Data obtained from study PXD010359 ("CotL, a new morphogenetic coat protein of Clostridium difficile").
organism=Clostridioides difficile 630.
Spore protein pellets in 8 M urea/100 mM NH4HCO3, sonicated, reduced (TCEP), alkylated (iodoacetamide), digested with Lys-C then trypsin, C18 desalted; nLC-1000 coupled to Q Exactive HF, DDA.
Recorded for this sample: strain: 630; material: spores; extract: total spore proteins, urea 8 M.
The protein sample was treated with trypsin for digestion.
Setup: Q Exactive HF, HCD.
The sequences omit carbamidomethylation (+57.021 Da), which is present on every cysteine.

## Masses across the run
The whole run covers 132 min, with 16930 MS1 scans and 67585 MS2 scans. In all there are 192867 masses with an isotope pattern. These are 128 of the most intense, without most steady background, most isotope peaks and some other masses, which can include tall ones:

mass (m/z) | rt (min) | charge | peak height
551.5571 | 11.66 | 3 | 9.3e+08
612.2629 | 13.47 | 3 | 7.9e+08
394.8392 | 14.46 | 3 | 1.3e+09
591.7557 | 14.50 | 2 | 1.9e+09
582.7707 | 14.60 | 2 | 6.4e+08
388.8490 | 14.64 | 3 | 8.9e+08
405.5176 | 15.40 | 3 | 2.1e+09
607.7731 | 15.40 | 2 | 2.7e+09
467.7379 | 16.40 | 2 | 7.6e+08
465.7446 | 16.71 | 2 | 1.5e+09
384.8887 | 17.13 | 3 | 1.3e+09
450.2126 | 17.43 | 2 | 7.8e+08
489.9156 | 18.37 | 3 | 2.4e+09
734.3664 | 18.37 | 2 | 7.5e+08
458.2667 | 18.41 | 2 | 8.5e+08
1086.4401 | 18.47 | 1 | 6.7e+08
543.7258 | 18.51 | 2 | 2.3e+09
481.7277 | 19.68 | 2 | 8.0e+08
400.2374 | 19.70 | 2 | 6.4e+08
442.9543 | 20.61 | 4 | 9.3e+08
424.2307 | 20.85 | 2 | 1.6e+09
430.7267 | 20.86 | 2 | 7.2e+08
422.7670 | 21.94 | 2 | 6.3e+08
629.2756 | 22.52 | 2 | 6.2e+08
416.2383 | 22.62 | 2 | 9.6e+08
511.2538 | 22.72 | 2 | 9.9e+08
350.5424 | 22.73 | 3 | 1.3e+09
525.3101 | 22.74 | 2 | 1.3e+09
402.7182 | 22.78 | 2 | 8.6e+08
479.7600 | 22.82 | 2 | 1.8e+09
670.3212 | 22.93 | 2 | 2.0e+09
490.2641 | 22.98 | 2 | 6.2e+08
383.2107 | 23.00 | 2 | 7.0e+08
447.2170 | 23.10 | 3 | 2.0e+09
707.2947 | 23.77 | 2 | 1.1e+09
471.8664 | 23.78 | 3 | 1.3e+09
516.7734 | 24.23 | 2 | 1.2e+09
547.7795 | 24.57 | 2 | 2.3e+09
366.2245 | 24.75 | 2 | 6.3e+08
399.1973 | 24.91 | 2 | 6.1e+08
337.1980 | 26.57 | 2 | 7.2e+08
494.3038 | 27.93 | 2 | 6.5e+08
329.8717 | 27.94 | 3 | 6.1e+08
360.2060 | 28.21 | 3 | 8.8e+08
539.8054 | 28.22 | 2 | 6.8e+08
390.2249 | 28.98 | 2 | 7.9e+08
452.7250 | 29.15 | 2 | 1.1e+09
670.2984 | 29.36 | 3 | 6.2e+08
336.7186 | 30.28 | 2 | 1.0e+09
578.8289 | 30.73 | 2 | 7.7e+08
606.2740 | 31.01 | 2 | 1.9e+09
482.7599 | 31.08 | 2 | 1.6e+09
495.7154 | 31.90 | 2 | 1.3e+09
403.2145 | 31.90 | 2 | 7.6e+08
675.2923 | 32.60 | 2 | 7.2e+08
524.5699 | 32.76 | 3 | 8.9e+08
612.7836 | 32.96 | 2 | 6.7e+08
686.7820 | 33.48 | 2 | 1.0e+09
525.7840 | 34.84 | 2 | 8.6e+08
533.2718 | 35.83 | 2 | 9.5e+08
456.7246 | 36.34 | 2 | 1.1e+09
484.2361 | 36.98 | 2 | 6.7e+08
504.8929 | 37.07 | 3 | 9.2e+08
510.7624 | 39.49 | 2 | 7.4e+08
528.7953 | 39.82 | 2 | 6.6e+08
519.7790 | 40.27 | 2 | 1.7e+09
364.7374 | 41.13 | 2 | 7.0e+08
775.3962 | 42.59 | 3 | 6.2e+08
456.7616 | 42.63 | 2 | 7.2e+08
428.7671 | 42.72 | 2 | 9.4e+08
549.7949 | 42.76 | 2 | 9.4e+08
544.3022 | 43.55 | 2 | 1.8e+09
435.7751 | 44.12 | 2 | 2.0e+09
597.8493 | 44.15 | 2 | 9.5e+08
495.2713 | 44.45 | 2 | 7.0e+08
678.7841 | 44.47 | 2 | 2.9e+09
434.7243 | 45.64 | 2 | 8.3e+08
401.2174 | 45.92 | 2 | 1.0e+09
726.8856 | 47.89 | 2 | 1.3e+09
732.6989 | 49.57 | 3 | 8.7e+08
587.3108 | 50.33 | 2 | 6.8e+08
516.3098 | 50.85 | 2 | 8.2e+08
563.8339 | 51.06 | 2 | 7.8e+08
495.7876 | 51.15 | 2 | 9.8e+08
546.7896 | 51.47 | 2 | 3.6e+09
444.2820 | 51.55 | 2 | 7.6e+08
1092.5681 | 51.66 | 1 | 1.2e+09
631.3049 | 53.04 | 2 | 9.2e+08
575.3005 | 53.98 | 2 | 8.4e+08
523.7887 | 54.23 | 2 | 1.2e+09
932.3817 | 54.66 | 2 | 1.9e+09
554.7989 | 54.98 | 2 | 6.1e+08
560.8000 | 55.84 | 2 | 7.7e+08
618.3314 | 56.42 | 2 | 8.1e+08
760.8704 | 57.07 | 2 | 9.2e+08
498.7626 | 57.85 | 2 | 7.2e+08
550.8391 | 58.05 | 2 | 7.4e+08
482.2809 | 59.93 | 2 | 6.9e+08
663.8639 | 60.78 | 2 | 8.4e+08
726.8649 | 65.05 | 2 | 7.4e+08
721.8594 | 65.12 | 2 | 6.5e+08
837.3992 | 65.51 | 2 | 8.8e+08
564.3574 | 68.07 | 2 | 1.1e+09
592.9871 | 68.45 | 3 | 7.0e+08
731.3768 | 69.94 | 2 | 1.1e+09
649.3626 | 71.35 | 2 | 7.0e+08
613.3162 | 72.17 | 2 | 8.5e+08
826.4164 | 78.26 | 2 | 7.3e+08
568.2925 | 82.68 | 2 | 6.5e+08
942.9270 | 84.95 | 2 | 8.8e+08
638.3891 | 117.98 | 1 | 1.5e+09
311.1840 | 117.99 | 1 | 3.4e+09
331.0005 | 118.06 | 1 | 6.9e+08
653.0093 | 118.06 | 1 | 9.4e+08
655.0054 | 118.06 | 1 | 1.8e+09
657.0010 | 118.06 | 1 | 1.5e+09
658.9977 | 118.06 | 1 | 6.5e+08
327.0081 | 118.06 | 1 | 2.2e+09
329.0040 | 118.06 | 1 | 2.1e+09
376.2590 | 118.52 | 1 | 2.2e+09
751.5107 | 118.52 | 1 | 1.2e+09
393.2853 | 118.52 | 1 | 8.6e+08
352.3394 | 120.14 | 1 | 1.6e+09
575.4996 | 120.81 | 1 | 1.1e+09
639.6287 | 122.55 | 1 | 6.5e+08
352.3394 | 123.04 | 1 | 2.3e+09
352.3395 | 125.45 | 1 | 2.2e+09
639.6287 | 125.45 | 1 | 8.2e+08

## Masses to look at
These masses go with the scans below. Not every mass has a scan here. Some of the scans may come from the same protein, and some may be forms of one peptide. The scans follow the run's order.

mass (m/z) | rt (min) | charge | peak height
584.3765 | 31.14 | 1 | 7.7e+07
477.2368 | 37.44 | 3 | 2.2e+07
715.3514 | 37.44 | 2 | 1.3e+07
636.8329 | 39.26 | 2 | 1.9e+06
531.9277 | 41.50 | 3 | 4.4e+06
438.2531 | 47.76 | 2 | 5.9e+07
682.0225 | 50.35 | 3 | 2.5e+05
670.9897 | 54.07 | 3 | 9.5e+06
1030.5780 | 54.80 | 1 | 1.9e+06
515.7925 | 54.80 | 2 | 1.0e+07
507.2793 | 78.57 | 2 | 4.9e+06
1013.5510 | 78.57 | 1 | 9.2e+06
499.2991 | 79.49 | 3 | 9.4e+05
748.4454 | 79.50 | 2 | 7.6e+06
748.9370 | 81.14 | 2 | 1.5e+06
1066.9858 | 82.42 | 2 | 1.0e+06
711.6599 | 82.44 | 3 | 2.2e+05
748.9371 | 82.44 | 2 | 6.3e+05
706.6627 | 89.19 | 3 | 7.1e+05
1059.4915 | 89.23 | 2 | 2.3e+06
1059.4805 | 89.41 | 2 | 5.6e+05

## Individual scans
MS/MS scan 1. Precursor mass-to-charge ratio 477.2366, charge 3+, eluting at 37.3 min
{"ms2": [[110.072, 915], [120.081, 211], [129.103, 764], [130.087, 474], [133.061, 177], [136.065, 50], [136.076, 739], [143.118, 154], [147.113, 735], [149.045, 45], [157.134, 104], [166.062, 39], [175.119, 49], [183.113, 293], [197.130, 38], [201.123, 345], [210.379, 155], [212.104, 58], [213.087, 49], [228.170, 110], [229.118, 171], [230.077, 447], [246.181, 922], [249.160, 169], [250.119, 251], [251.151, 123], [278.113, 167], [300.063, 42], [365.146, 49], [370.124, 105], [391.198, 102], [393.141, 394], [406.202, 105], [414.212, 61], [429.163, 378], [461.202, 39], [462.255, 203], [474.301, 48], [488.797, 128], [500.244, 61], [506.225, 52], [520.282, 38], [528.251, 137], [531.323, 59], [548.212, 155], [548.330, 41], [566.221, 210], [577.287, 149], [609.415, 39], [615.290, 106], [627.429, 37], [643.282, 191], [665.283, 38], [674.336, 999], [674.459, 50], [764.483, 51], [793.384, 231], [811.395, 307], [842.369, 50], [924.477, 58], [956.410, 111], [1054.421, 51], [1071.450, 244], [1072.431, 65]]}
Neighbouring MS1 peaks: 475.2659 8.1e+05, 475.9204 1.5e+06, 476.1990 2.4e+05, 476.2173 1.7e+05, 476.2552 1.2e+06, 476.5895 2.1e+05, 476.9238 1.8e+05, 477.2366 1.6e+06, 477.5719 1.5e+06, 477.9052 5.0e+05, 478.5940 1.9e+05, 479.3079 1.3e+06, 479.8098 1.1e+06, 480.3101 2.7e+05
Best hit: LDNYIHPDTDVK (0.99)
Interpreted peaks: 147.113 -> y1+ +K, 246.181 -> y2+ +V, 462.255 -> y4+ +TD, 577.287 -> y5+ +D, 674.336 -> y6+ +P, 811.395 -> y7+ +H, 406.202 -> y7++, 924.477 -> y8+ +I, 229.118 -> b2+ +LD, 506.225 -> b4+ +NY, 129.103 -> y1-H2O+, 130.087 -> y1-NH3+, 228.170 -> y2-H2O+, 793.384 -> y7-H2O+, 201.123 -> a2+, 213.087 -> PD internal, 230.077 -> DN internal, 250.119 -> NY-CO internal, 251.151 -> IH internal, 278.113 -> NY internal, 391.198 -> NYI internal, 393.141 -> DNY internal, 414.212 -> YIH internal, 429.163 -> PDTD internal, 110.072 -> immonium H, 136.076 -> immonium Y

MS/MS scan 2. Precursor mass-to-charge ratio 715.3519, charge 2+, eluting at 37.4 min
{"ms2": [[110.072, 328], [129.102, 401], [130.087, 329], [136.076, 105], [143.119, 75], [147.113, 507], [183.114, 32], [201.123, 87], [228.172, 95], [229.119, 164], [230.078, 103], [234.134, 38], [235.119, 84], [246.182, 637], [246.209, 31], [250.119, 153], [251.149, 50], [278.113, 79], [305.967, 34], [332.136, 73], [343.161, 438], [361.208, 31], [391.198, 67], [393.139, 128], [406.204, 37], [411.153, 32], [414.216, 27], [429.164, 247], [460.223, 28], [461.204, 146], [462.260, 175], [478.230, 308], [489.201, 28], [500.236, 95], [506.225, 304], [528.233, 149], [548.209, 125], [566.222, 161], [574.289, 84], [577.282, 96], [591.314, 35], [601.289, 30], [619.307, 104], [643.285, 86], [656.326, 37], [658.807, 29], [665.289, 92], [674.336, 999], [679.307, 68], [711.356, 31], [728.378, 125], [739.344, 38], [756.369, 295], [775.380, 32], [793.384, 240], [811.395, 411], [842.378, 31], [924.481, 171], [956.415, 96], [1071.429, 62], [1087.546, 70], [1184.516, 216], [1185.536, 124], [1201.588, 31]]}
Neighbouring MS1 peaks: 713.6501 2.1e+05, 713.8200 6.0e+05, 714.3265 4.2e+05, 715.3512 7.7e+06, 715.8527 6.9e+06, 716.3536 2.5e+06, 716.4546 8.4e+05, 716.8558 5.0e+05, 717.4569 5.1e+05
Same neutral mass as scan 1, in a different charge state and at about the same time. Recurring here: that scan's y1+, y2+, y4+, y5+, y6+, y7+, y7++ and y8+.
Best hit: LDNYIHPDTDVK (0.99)
Interpreted peaks: 147.113 -> y1+ +K, 246.182 -> y2+ +V, 361.208 -> y3+ +D, 462.260 -> y4+ +T, 577.282 -> y5+ +D, 674.336 -> y6+ +P, 811.395 -> y7+ +H, 406.204 -> y7++, 924.481 -> y8+ +I, 1087.546 -> y9+ +Y, 1201.588 -> y10+ +N, 658.807 -> y11++ +D, 229.119 -> b2+ +LD, 343.161 -> b3+ +N, 506.225 -> b4+ +Y, 619.307 -> b5+ +I, 756.369 -> b6+ +H, 1184.516 -> b10+, 129.102 -> y1-H2O+, 130.087 -> y1-NH3+, 228.172 -> y2-H2O+, 656.326 -> y6-H2O+, 793.384 -> y7-H2O+, 489.201 -> b4-NH3+, 739.344 -> b6-NH3+, 201.123 -> a2+, 478.230 -> a4+, 591.314 -> a5+, 728.378 -> a6+, 230.078 -> DN internal, 235.119 -> HP internal, 250.119 -> NY-CO internal, 251.149 -> IH internal, 278.113 -> NY internal, 391.198 -> NYI internal, 393.139 -> DNY internal, 414.216 -> YIH internal, 429.164 -> PDTD internal, 528.233 -> PDTDV internal, 110.072 -> immonium H, 136.076 -> immonium Y

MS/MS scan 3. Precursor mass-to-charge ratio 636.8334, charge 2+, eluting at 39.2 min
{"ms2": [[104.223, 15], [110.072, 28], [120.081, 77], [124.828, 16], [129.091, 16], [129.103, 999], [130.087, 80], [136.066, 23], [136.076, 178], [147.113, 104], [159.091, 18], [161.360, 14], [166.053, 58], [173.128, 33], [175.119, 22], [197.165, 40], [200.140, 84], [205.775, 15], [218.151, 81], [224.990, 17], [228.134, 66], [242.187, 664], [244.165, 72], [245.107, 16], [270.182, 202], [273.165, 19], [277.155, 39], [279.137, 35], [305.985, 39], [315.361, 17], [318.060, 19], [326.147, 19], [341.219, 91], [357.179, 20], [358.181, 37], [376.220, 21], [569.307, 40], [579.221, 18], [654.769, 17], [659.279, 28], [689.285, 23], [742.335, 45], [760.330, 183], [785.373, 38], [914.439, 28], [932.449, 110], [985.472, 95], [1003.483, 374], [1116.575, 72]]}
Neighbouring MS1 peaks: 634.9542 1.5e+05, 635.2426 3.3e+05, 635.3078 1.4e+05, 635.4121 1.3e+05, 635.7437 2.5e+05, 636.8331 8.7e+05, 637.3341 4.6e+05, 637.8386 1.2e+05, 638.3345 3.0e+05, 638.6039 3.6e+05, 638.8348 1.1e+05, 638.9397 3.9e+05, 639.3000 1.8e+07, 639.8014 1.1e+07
Best hit: VGIAQAM[+15.9949]LNDPK (0.60)
Interpreted peaks: 147.113 -> y1+ +K, 244.165 -> y2+ +P, 932.449 -> y8+, 1003.483 -> y9+ +A, 1116.575 -> y10+ +I, 270.182 -> b3+ +VGI, 341.219 -> b4+ +A, 130.087 -> y1-NH3+, 358.181 -> y6-H2O++, 914.439 -> y8-H2O+, 985.472 -> y9-H2O+, 129.103 -> a2+, 242.187 -> a3+, 200.140 -> LN-CO internal, 228.134 -> LN internal

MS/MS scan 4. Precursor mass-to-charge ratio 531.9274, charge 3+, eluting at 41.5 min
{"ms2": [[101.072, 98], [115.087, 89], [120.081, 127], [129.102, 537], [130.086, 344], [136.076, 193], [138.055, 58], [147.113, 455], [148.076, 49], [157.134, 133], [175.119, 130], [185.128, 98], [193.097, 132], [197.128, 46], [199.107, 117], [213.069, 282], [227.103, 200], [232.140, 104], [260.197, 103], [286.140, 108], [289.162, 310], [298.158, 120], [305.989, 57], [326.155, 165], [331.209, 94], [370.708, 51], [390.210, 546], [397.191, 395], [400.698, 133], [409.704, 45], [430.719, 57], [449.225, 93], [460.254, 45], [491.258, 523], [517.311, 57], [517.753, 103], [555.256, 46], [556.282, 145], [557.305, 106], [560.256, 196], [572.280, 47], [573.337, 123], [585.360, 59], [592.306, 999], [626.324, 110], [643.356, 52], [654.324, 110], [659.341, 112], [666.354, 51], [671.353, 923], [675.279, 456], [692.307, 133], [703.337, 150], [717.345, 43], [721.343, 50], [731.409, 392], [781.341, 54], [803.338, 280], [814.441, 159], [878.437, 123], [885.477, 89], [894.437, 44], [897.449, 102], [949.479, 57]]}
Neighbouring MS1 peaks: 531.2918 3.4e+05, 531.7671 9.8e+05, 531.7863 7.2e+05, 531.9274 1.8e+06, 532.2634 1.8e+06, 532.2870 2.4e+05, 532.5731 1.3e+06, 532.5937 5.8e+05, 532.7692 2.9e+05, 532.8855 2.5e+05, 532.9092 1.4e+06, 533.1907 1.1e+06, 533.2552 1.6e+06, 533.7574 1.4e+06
Best hit: unknown
Some peaks fit a peptide that may have been co-isolated: IAM[+15.9949]GTLEVGR (2+), giving 175.119 -> y1+, 185.128 -> b2+, 232.140 -> y2+, 331.209 -> y3+, 460.254 -> y4+, 573.337 -> y5+, 731.409 -> y7+, 878.437 -> y8+, 949.479 -> y9+

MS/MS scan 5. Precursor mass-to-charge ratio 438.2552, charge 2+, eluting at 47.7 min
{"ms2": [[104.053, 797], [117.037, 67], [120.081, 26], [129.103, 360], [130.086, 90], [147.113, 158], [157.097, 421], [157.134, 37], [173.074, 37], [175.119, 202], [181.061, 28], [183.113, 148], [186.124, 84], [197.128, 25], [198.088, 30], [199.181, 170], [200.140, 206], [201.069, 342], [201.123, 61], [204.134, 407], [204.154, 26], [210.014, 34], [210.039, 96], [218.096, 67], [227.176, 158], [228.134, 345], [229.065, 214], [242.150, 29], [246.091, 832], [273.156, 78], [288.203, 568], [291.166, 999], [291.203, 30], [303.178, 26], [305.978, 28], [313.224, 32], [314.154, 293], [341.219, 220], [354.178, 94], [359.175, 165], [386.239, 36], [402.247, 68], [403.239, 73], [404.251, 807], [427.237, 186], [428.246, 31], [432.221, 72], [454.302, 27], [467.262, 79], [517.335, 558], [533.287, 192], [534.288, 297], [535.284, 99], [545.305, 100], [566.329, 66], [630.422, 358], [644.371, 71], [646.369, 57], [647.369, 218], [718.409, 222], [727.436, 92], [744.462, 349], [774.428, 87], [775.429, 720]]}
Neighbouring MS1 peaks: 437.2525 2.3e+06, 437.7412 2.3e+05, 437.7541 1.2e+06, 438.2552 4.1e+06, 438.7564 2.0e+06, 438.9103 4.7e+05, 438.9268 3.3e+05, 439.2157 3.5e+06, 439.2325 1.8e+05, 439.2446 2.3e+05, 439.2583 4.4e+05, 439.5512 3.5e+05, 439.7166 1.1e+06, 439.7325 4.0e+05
Best hit: MNIIISGK (0.99)
Interpreted peaks: 147.113 -> y1+ +K, 204.134 -> y2+ +G, 291.166 -> y3+ +S, 404.251 -> y4+ +I, 517.335 -> y5+ +I, 630.422 -> y6+ +I, 744.462 -> y7+ +N, 246.091 -> b2+ +MN, 359.175 -> b3+ +I, 129.103 -> y1-H2O+, 130.086 -> y1-NH3+, 186.124 -> y2-H2O+, 273.156 -> y3-H2O+, 386.239 -> y4-H2O+, 727.436 -> y7-NH3+, 229.065 -> b2-NH3+, 218.096 -> a2+, 183.113 -> IS-H2O internal, 199.181 -> II-CO internal, 201.123 -> IS internal, 227.176 -> II internal, 454.302 -> NIII internal, 104.053 -> immonium M
Further peaks fit a co-eluting peptide: VGALMNIR (2+), giving 157.097 -> b2+, 175.119 -> y1+, 228.134 -> b3+, 288.203 -> y2+, 341.219 -> b4+, 402.247 -> y3+, 533.287 -> y4+, 646.369 -> y5+, 774.428 -> y7+

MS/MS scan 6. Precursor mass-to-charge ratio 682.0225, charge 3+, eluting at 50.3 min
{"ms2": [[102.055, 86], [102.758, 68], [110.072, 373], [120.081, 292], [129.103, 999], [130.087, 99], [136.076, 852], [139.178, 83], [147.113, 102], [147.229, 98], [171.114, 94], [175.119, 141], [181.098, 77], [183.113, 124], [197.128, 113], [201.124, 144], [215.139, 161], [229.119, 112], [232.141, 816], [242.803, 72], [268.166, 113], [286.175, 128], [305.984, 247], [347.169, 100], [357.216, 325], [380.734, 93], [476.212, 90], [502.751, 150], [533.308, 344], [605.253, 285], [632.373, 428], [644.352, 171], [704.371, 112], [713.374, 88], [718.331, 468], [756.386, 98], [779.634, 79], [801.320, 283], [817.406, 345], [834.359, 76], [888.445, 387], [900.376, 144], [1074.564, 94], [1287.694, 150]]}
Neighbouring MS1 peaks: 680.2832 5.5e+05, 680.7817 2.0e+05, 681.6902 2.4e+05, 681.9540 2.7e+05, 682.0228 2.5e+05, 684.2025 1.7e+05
Best hit: LDNYIHPDTDVKVTVSAR with an M+1 precursor (0.90)
Interpreted peaks: 175.119 -> y1+ +R, 533.308 -> y5+, 632.373 -> y6+ +V, 380.734 -> y7++ +K, 1287.694 -> y12+, 644.352 -> y12++, 229.119 -> b2+ +LD, 704.371 -> y13-NH3++, 476.212 -> b8-NH3++, 201.124 -> a2+, 110.072 -> immonium H, 136.076 -> immonium Y

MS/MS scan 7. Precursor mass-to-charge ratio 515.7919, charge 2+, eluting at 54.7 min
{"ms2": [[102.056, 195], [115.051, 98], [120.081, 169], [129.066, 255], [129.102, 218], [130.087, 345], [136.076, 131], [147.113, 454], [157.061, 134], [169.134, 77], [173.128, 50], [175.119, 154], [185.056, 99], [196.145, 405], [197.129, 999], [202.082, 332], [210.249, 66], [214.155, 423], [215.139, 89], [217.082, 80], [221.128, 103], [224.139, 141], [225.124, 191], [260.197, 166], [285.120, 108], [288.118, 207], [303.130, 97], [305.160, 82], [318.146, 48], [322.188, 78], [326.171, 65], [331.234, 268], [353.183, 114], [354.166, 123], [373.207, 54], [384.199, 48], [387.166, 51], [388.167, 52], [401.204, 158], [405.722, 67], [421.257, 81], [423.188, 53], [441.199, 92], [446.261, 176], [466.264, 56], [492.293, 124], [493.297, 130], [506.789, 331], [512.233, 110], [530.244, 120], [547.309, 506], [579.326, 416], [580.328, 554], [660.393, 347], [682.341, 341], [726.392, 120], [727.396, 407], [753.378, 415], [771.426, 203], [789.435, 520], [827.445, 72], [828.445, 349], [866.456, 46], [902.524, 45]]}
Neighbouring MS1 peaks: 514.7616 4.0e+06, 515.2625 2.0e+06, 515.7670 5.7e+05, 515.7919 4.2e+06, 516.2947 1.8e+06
Best hit: QIELTDAIK (0.99)
Interpreted peaks: 147.113 -> y1+ +K, 260.197 -> y2+ +I, 331.234 -> y3+ +A, 446.261 -> y4+ +D, 547.309 -> y5+ +T, 660.393 -> y6+ +L, 789.435 -> y7+ +E, 902.524 -> y8+ +I, 129.102 -> y1-H2O+, 130.087 -> y1-NH3+, 322.188 -> y6-NH3++, 771.426 -> y7-H2O+, 224.139 -> b2-H2O+, 225.124 -> b2-NH3+, 353.183 -> b3-H2O+, 354.166 -> b3-NH3+, 466.264 -> b4-H2O+, 682.341 -> b6-H2O+, 753.378 -> b7-H2O+, 866.456 -> b8-H2O+, 214.155 -> a2+, 506.789 -> prec-H2O++, 197.129 -> LT-H2O internal, 215.139 -> LT internal, 217.082 -> TD internal, 288.118 -> TDA internal, 401.204 -> LTDA internal, 102.056 -> immonium E
Further peaks fit a co-eluting peptide: SNTFSAVFR (2+), giving 175.119 -> y1+, 202.082 -> b2+, 303.130 -> b3+, 421.257 -> y3+, 492.293 -> y4+, 579.326 -> y5+, 726.392 -> y6+, 827.445 -> y7+

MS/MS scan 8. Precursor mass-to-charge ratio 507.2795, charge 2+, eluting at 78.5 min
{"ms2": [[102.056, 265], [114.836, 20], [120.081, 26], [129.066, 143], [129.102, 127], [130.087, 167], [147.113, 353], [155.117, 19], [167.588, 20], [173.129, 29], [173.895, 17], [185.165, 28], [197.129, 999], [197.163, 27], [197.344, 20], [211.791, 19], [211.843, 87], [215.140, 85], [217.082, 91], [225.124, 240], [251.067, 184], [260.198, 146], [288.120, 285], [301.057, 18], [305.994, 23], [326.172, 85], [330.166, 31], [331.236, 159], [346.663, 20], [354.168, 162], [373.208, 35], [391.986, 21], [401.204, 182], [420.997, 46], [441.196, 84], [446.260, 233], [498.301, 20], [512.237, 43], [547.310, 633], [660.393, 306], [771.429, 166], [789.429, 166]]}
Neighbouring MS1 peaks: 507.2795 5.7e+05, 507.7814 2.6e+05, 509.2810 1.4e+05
Relative to scan 7, this peptide measures about 17.02 Da lighter. Shared peaks include scan 7's y1+, y2+, y3+, y4+, y5+, y6+ and y7+.
Best hit: [-17.0265]-QIELTDAIK (0.99)
Interpreted peaks: 147.113 -> y1+ +K, 260.198 -> y2+ +I, 331.236 -> y3+ +A, 446.260 -> y4+ +D, 547.310 -> y5+ +T, 660.393 -> y6+ +L, 789.429 -> y7+ +E, 225.124 -> b2+ +[-17.0265]-QI, 354.168 -> b3+ +E, 129.102 -> y1-H2O+, 130.087 -> y1-NH3+, 771.429 -> y7-H2O+, 197.129 -> a2+, 326.172 -> a3+, 215.140 -> LT internal, 217.082 -> TD internal, 288.120 -> TDA internal, 330.166 -> LTD internal, 401.204 -> LTDA internal, 102.056 -> immonium E

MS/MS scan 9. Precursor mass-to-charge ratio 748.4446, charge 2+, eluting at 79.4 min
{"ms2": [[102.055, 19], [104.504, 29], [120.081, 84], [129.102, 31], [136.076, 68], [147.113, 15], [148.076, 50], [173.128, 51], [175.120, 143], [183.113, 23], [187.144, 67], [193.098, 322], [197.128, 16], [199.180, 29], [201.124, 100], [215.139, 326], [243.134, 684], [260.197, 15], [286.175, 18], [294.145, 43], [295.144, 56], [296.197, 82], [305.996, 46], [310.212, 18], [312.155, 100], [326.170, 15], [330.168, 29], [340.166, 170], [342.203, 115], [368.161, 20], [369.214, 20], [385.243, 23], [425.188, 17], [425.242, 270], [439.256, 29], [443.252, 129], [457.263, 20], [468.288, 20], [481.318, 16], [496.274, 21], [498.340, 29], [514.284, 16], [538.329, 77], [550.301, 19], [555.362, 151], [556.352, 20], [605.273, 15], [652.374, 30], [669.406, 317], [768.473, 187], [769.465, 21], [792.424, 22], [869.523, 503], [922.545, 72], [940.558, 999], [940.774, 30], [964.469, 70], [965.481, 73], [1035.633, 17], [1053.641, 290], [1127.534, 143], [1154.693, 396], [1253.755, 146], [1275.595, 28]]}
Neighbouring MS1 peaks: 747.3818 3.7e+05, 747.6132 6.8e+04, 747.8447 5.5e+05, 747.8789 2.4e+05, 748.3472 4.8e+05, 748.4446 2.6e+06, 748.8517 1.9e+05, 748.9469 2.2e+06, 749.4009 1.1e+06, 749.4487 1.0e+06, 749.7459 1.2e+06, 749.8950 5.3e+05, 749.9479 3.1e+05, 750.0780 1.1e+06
Best hit: IEVTIATVNGPIIR (0.99)
Interpreted peaks: 175.120 -> y1+ +R, 498.340 -> y4+ +PII, 555.362 -> y5+ +G, 669.406 -> y6+ +N, 768.473 -> y7+ +V, 869.523 -> y8+ +T, 940.558 -> y9+ +A, 1053.641 -> y10+ +I, 1154.693 -> y11+ +T, 1253.755 -> y12+ +V, 243.134 -> b2+ +IE, 342.203 -> b3+ +V, 443.252 -> b4+ +T, 481.318 -> y4-NH3+, 652.374 -> y6-NH3+, 922.545 -> y9-H2O+, 1035.633 -> y10-H2O+, 425.242 -> b4-H2O+, 538.329 -> b5-H2O+, 215.139 -> a2+, 173.128 -> VT-CO internal, 183.113 -> VT-H2O internal, 201.124 -> VT internal, 286.175 -> TIA internal, 312.155 -> EVT-H2O internal, 330.168 -> EVT internal, 385.243 -> VTIA internal, 102.055 -> immonium E

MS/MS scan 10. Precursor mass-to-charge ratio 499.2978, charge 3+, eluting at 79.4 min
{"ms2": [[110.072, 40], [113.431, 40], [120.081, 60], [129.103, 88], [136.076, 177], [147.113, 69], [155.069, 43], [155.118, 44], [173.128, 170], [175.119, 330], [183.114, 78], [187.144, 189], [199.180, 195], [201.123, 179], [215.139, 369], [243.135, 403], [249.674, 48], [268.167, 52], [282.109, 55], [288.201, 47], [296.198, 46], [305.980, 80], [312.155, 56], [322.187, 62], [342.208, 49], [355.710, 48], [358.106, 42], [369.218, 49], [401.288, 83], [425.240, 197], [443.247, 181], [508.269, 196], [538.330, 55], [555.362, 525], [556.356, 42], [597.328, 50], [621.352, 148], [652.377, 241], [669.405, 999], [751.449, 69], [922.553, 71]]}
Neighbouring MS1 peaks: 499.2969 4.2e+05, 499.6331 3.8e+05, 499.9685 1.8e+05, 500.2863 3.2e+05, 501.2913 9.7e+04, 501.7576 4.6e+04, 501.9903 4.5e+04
The same neutral mass as scan 9, at another charge and at about the same time. Shared peaks include that scan's b2+, b4+, y1+, y5+ and y6+.
Best hit: IEVTIATVNGPIIR (0.99)
Interpreted peaks: 175.119 -> y1+ +R, 288.201 -> y2+ +I, 401.288 -> y3+ +I, 249.674 -> y4++ +P, 555.362 -> y5+ +G, 669.405 -> y6+ +N, 243.135 -> b2+ +IE, 443.247 -> b4+ +VT, 652.377 -> y6-NH3+, 751.449 -> y7-NH3+, 922.553 -> y9-H2O+, 425.240 -> b4-H2O+, 538.330 -> b5-H2O+, 215.139 -> a2+, 173.128 -> VT-CO internal, 183.114 -> VT-H2O internal, 201.123 -> VT internal, 268.167 -> GPI internal

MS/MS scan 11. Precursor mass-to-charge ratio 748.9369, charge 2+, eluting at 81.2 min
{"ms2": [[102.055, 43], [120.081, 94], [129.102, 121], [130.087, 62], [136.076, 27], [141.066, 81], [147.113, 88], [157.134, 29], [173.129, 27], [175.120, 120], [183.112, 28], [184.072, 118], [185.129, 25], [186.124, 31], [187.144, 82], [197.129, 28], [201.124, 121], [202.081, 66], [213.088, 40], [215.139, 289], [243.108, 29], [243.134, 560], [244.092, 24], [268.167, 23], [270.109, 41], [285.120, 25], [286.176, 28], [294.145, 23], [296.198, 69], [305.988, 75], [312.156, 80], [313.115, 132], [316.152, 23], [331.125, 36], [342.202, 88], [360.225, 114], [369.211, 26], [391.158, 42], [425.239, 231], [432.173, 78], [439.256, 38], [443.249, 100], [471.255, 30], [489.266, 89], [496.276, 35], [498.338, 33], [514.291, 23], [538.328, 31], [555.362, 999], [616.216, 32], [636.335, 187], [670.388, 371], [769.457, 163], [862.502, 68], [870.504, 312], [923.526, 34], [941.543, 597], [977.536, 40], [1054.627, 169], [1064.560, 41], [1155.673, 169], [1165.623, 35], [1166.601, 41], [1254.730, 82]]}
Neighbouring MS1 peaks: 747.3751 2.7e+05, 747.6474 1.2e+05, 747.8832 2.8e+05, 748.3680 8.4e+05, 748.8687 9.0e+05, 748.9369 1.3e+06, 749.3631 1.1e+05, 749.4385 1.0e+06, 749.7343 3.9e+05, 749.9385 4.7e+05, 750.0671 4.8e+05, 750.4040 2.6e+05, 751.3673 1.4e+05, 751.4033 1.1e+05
Relative to scan 9, the neutral mass is about 0.98 Da heavier. Shared peaks include scan 9's b2+, b3+, b4+, y1+, y4+ and y5+. Moved by the same mass: that scan's y6+ to 670.388, y7+ to 769.457, y8+ to 870.504, y9+ to 941.543, y10+ to 1054.627.
Best hit: IEVTIATVN[+0.9840]GPIIR (0.99)
Interpreted peaks: 175.120 -> y1+ +R, 498.338 -> y4+ +PII, 555.362 -> y5+ +G, 670.388 -> y6+ +N[+0.9840], 769.457 -> y7+ +V, 870.504 -> y8+ +T, 941.543 -> y9+ +A, 1054.627 -> y10+ +I, 1155.673 -> y11+ +T, 243.134 -> b2+ +IE, 342.202 -> b3+ +V, 443.249 -> b4+ +T, 923.526 -> y9-H2O+, 425.239 -> b4-H2O+, 538.328 -> b5-H2O+, 215.139 -> a2+, 157.134 -> IA-CO internal, 173.129 -> VT-CO internal, 183.112 -> VT-H2O internal, 185.129 -> IA internal, 201.124 -> VT internal, 268.167 -> GPI internal, 270.109 -> N[+0.9840]GP internal, 286.176 -> TIA internal, 316.152 -> TVN[+0.9840] internal, 102.055 -> immonium E

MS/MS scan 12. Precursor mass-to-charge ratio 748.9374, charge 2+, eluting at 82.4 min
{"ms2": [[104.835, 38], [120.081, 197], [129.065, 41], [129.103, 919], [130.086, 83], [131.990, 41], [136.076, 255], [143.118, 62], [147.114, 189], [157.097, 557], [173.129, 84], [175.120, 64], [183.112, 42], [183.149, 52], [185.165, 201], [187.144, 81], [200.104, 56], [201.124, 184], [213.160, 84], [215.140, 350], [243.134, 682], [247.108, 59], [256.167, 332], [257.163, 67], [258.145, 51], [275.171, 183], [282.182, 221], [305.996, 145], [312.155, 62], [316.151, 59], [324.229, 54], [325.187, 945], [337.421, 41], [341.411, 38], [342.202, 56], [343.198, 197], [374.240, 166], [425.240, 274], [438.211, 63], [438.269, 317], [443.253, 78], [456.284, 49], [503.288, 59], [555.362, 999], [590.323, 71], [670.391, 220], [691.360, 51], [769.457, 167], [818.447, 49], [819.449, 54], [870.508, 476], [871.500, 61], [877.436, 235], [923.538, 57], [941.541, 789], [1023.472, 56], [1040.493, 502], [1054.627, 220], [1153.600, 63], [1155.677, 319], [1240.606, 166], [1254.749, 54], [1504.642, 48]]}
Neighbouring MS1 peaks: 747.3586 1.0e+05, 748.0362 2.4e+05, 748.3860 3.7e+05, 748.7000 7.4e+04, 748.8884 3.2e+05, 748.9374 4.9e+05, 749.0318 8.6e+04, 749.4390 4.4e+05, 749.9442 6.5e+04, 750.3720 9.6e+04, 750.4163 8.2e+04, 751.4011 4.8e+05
Same precursor as scan 11. Shared peaks include scan 11's y1+, y5+, y6+, y7+, y8+, y9+, y10+ and y11+.
Best hit: IEVTIATVN[+0.9840]GPIIR (0.99)
Interpreted peaks: 175.120 -> y1+ +R, 555.362 -> y5+, 670.391 -> y6+ +N[+0.9840], 769.457 -> y7+ +V, 870.508 -> y8+ +T, 941.541 -> y9+ +A, 1054.627 -> y10+ +I, 1155.677 -> y11+ +T, 1254.749 -> y12+ +V, 243.134 -> b2+ +IE, 342.202 -> b3+ +V, 443.253 -> b4+ +T, 923.538 -> y9-H2O+, 425.240 -> b4-H2O+, 215.140 -> a2+, 316.151 -> TVN[+0.9840] internal, 324.229 -> PII internal

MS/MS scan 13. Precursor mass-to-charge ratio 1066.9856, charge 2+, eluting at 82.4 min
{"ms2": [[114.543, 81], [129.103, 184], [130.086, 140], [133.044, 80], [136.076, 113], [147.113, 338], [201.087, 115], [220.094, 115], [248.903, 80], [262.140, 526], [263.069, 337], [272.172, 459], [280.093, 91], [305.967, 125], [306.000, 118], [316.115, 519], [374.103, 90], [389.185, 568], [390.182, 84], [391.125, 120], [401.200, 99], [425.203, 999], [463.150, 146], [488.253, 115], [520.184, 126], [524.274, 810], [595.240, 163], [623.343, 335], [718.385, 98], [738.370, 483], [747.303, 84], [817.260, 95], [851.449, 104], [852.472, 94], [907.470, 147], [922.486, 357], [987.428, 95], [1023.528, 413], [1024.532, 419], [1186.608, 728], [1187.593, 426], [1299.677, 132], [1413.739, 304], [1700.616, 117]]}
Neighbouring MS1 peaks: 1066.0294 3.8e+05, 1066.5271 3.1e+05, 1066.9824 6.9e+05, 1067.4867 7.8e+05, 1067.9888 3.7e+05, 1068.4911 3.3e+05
Best hit: AEDM[+15.9949]QENLYTAIDVVYDK (0.99)
Interpreted peaks: 147.113 -> y1+ +K, 262.140 -> y2+ +D, 425.203 -> y3+ +Y, 524.274 -> y4+ +V, 623.343 -> y5+ +V, 738.370 -> y6+ +D, 851.449 -> y7+ +I, 922.486 -> y8+ +A, 1023.528 -> y9+ +T, 1186.608 -> y10+ +Y, 1299.677 -> y11+ +L, 1413.739 -> y12+ +N, 201.087 -> b2+ +AE, 316.115 -> b3+ +D, 463.150 -> b4+ +M[+15.9949], 129.103 -> y1-H2O+, 130.086 -> y1-NH3+, 817.260 -> b7-NH3+, 263.069 -> DM[+15.9949] internal, 391.125 -> DM[+15.9949]Q internal, 136.076 -> immonium Y, 1024.532 -> y9+ isotope

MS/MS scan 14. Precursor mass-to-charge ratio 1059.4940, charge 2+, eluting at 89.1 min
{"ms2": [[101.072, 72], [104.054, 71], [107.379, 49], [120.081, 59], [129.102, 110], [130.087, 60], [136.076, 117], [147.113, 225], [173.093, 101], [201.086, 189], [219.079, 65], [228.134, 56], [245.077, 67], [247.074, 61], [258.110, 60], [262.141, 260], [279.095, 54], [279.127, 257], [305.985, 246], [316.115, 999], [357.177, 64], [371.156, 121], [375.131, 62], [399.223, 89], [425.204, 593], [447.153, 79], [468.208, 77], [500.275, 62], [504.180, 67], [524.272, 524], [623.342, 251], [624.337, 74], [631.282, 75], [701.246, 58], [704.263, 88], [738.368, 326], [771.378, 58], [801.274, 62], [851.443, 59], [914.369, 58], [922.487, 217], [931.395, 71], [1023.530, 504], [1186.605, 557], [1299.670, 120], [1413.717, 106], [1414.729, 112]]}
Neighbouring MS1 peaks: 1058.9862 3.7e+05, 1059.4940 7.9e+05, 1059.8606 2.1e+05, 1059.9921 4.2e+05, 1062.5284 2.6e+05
Best hit: AEDMQENLYTAIDVVYDK with an M+1 precursor (0.99)
Interpreted peaks: 147.113 -> y1+ +K, 262.141 -> y2+ +D, 425.204 -> y3+ +Y, 524.272 -> y4+ +V, 623.342 -> y5+ +V, 738.368 -> y6+ +D, 851.443 -> y7+ +I, 922.487 -> y8+ +A, 1023.530 -> y9+ +T, 1186.605 -> y10+ +Y, 1299.670 -> y11+ +L, 1413.717 -> y12+ +N, 201.086 -> b2+ +AE, 316.115 -> b3+ +D, 447.153 -> b4+ +M, 704.263 -> b6+ +QE, 931.395 -> b8+ +NL, 129.102 -> y1-H2O+, 130.087 -> y1-NH3+, 801.274 -> b7-NH3+, 914.369 -> b8-NH3+, 173.093 -> a2+, 219.079 -> DM-CO internal, 228.134 -> NL internal, 245.077 -> ED internal, 247.074 -> DM internal, 258.110 -> QE internal, 357.177 -> ENL internal, 375.131 -> DMQ internal, 399.223 -> AIDV internal, 504.180 -> EDMQ internal, 101.072 -> immonium Q, 104.054 -> immonium M, 136.076 -> immonium Y, 1414.729 -> y12+ isotope

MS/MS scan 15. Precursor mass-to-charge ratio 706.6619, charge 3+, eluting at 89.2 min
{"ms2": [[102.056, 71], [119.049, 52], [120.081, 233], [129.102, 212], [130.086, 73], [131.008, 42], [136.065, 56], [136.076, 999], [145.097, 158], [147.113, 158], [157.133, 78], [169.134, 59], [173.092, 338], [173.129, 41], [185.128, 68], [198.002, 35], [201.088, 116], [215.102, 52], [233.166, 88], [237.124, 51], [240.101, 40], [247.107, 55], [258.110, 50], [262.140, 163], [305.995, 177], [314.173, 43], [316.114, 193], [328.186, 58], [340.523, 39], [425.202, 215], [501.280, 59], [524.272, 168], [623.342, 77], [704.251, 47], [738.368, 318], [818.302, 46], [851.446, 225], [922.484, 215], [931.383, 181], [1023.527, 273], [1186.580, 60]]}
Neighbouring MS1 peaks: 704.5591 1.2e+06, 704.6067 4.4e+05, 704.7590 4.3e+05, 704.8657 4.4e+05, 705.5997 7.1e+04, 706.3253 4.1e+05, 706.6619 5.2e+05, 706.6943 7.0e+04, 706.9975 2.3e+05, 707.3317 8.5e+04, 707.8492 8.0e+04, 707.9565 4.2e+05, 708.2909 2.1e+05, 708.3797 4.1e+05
Best hit: AEDMQENLYTAIDVVYDK with an M+1 precursor (0.99)
Interpreted peaks: 147.113 -> y1+ +K, 262.140 -> y2+ +D, 425.202 -> y3+ +Y, 524.272 -> y4+ +V, 623.342 -> y5+ +V, 738.368 -> y6+ +D, 851.446 -> y7+ +I, 922.484 -> y8+ +A, 1023.527 -> y9+ +T, 1186.580 -> y10+ +Y, 201.088 -> b2+ +AE, 316.114 -> b3+ +D, 704.251 -> b6+ +MQE, 818.302 -> b7+ +N, 931.383 -> b8+ +L, 129.102 -> y1-H2O+, 130.086 -> y1-NH3+, 173.092 -> a2+, 157.133 -> AI-CO internal, 185.128 -> AI internal, 215.102 -> DV internal, 258.110 -> QE internal, 314.173 -> DVV internal, 328.186 -> IDV internal, 102.056 -> immonium E, 136.076 -> immonium Y

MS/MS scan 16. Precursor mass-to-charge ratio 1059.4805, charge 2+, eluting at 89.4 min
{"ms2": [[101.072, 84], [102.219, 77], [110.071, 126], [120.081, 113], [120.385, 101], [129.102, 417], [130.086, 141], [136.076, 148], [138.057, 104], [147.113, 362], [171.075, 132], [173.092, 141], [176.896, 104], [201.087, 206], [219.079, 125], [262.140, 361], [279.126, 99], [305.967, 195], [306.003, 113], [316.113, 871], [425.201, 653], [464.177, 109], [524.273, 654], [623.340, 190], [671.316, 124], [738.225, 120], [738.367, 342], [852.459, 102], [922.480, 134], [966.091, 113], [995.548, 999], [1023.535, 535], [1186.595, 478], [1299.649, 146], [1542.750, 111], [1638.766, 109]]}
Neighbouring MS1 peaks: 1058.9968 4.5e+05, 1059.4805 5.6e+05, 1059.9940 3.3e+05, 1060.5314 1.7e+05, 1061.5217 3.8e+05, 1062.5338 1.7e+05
Best hit: AEDMQ[+0.9840]ENLYTAIDVVYDK (0.45); else AEDMQEN[+0.9840]LYTAIDVVYDK (0.40)
Interpreted peaks, taking the likeliest candidate: 147.113 -> y1+ +K, 262.140 -> y2+ +D, 425.201 -> y3+ +Y, 524.273 -> y4+ +V, 623.340 -> y5+ +V, 738.367 -> y6+ +D, 922.480 -> y8+ +AI, 1023.535 -> y9+ +T, 1186.595 -> y10+ +Y, 201.087 -> b2+ +AE, 316.113 -> b3+ +D, 129.102 -> y1-H2O+, 130.086 -> y1-NH3+, 173.092 -> a2+, 136.076 -> immonium Y

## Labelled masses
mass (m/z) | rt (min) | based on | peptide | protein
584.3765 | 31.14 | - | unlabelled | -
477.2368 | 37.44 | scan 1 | LDNYIHPDTDVK | hpf
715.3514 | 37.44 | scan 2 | LDNYIHPDTDVK | hpf
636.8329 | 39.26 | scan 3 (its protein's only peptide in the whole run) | VGIAQAM[+15.9949]LNDPK (uncertain) | ABC transporter ATP-binding protein (A0AB74R1T5), if the peptide is right (rests on one peptide)
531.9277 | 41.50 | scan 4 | unlabelled | -
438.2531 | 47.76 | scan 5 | MNIIISGK | hpf
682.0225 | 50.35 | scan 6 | LDNYIHPDTDVKVTVSAR with an M+1 precursor | hpf
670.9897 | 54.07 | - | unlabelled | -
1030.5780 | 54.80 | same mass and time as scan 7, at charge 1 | QIELTDAIK | hpf
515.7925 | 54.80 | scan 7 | QIELTDAIK | hpf
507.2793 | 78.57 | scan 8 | [-17.0265]-QIELTDAIK | hpf
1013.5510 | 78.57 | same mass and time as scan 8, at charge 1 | [-17.0265]-QIELTDAIK | hpf
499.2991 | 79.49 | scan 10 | IEVTIATVNGPIIR | hpf
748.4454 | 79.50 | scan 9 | IEVTIATVNGPIIR | hpf
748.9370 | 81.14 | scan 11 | IEVTIATVN[+0.9840]GPIIR | hpf
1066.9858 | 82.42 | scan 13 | AEDM[+15.9949]QENLYTAIDVVYDK | hpf
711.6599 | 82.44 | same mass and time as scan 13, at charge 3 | AEDM[+15.9949]QENLYTAIDVVYDK | hpf
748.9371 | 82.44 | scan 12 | IEVTIATVN[+0.9840]GPIIR | hpf
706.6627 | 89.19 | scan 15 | AEDMQENLYTAIDVVYDK with an M+1 precursor | hpf
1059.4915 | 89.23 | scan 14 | AEDMQENLYTAIDVVYDK with an M+1 precursor | hpf
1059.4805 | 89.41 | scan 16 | AEDMQ[+0.9840]ENLYTAIDVVYDK (uncertain) | hpf

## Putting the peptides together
- Scans 1, 2, 5, 6, 7, 8, 9, 10, 11, 12, 13, 14, 15 and 16: 6 peptides of Ribosome hibernation promoting factor (hpf, A0AB74R2X6). These scans cover residues 1-17, 27-44 and 50-81 of its 183 residues.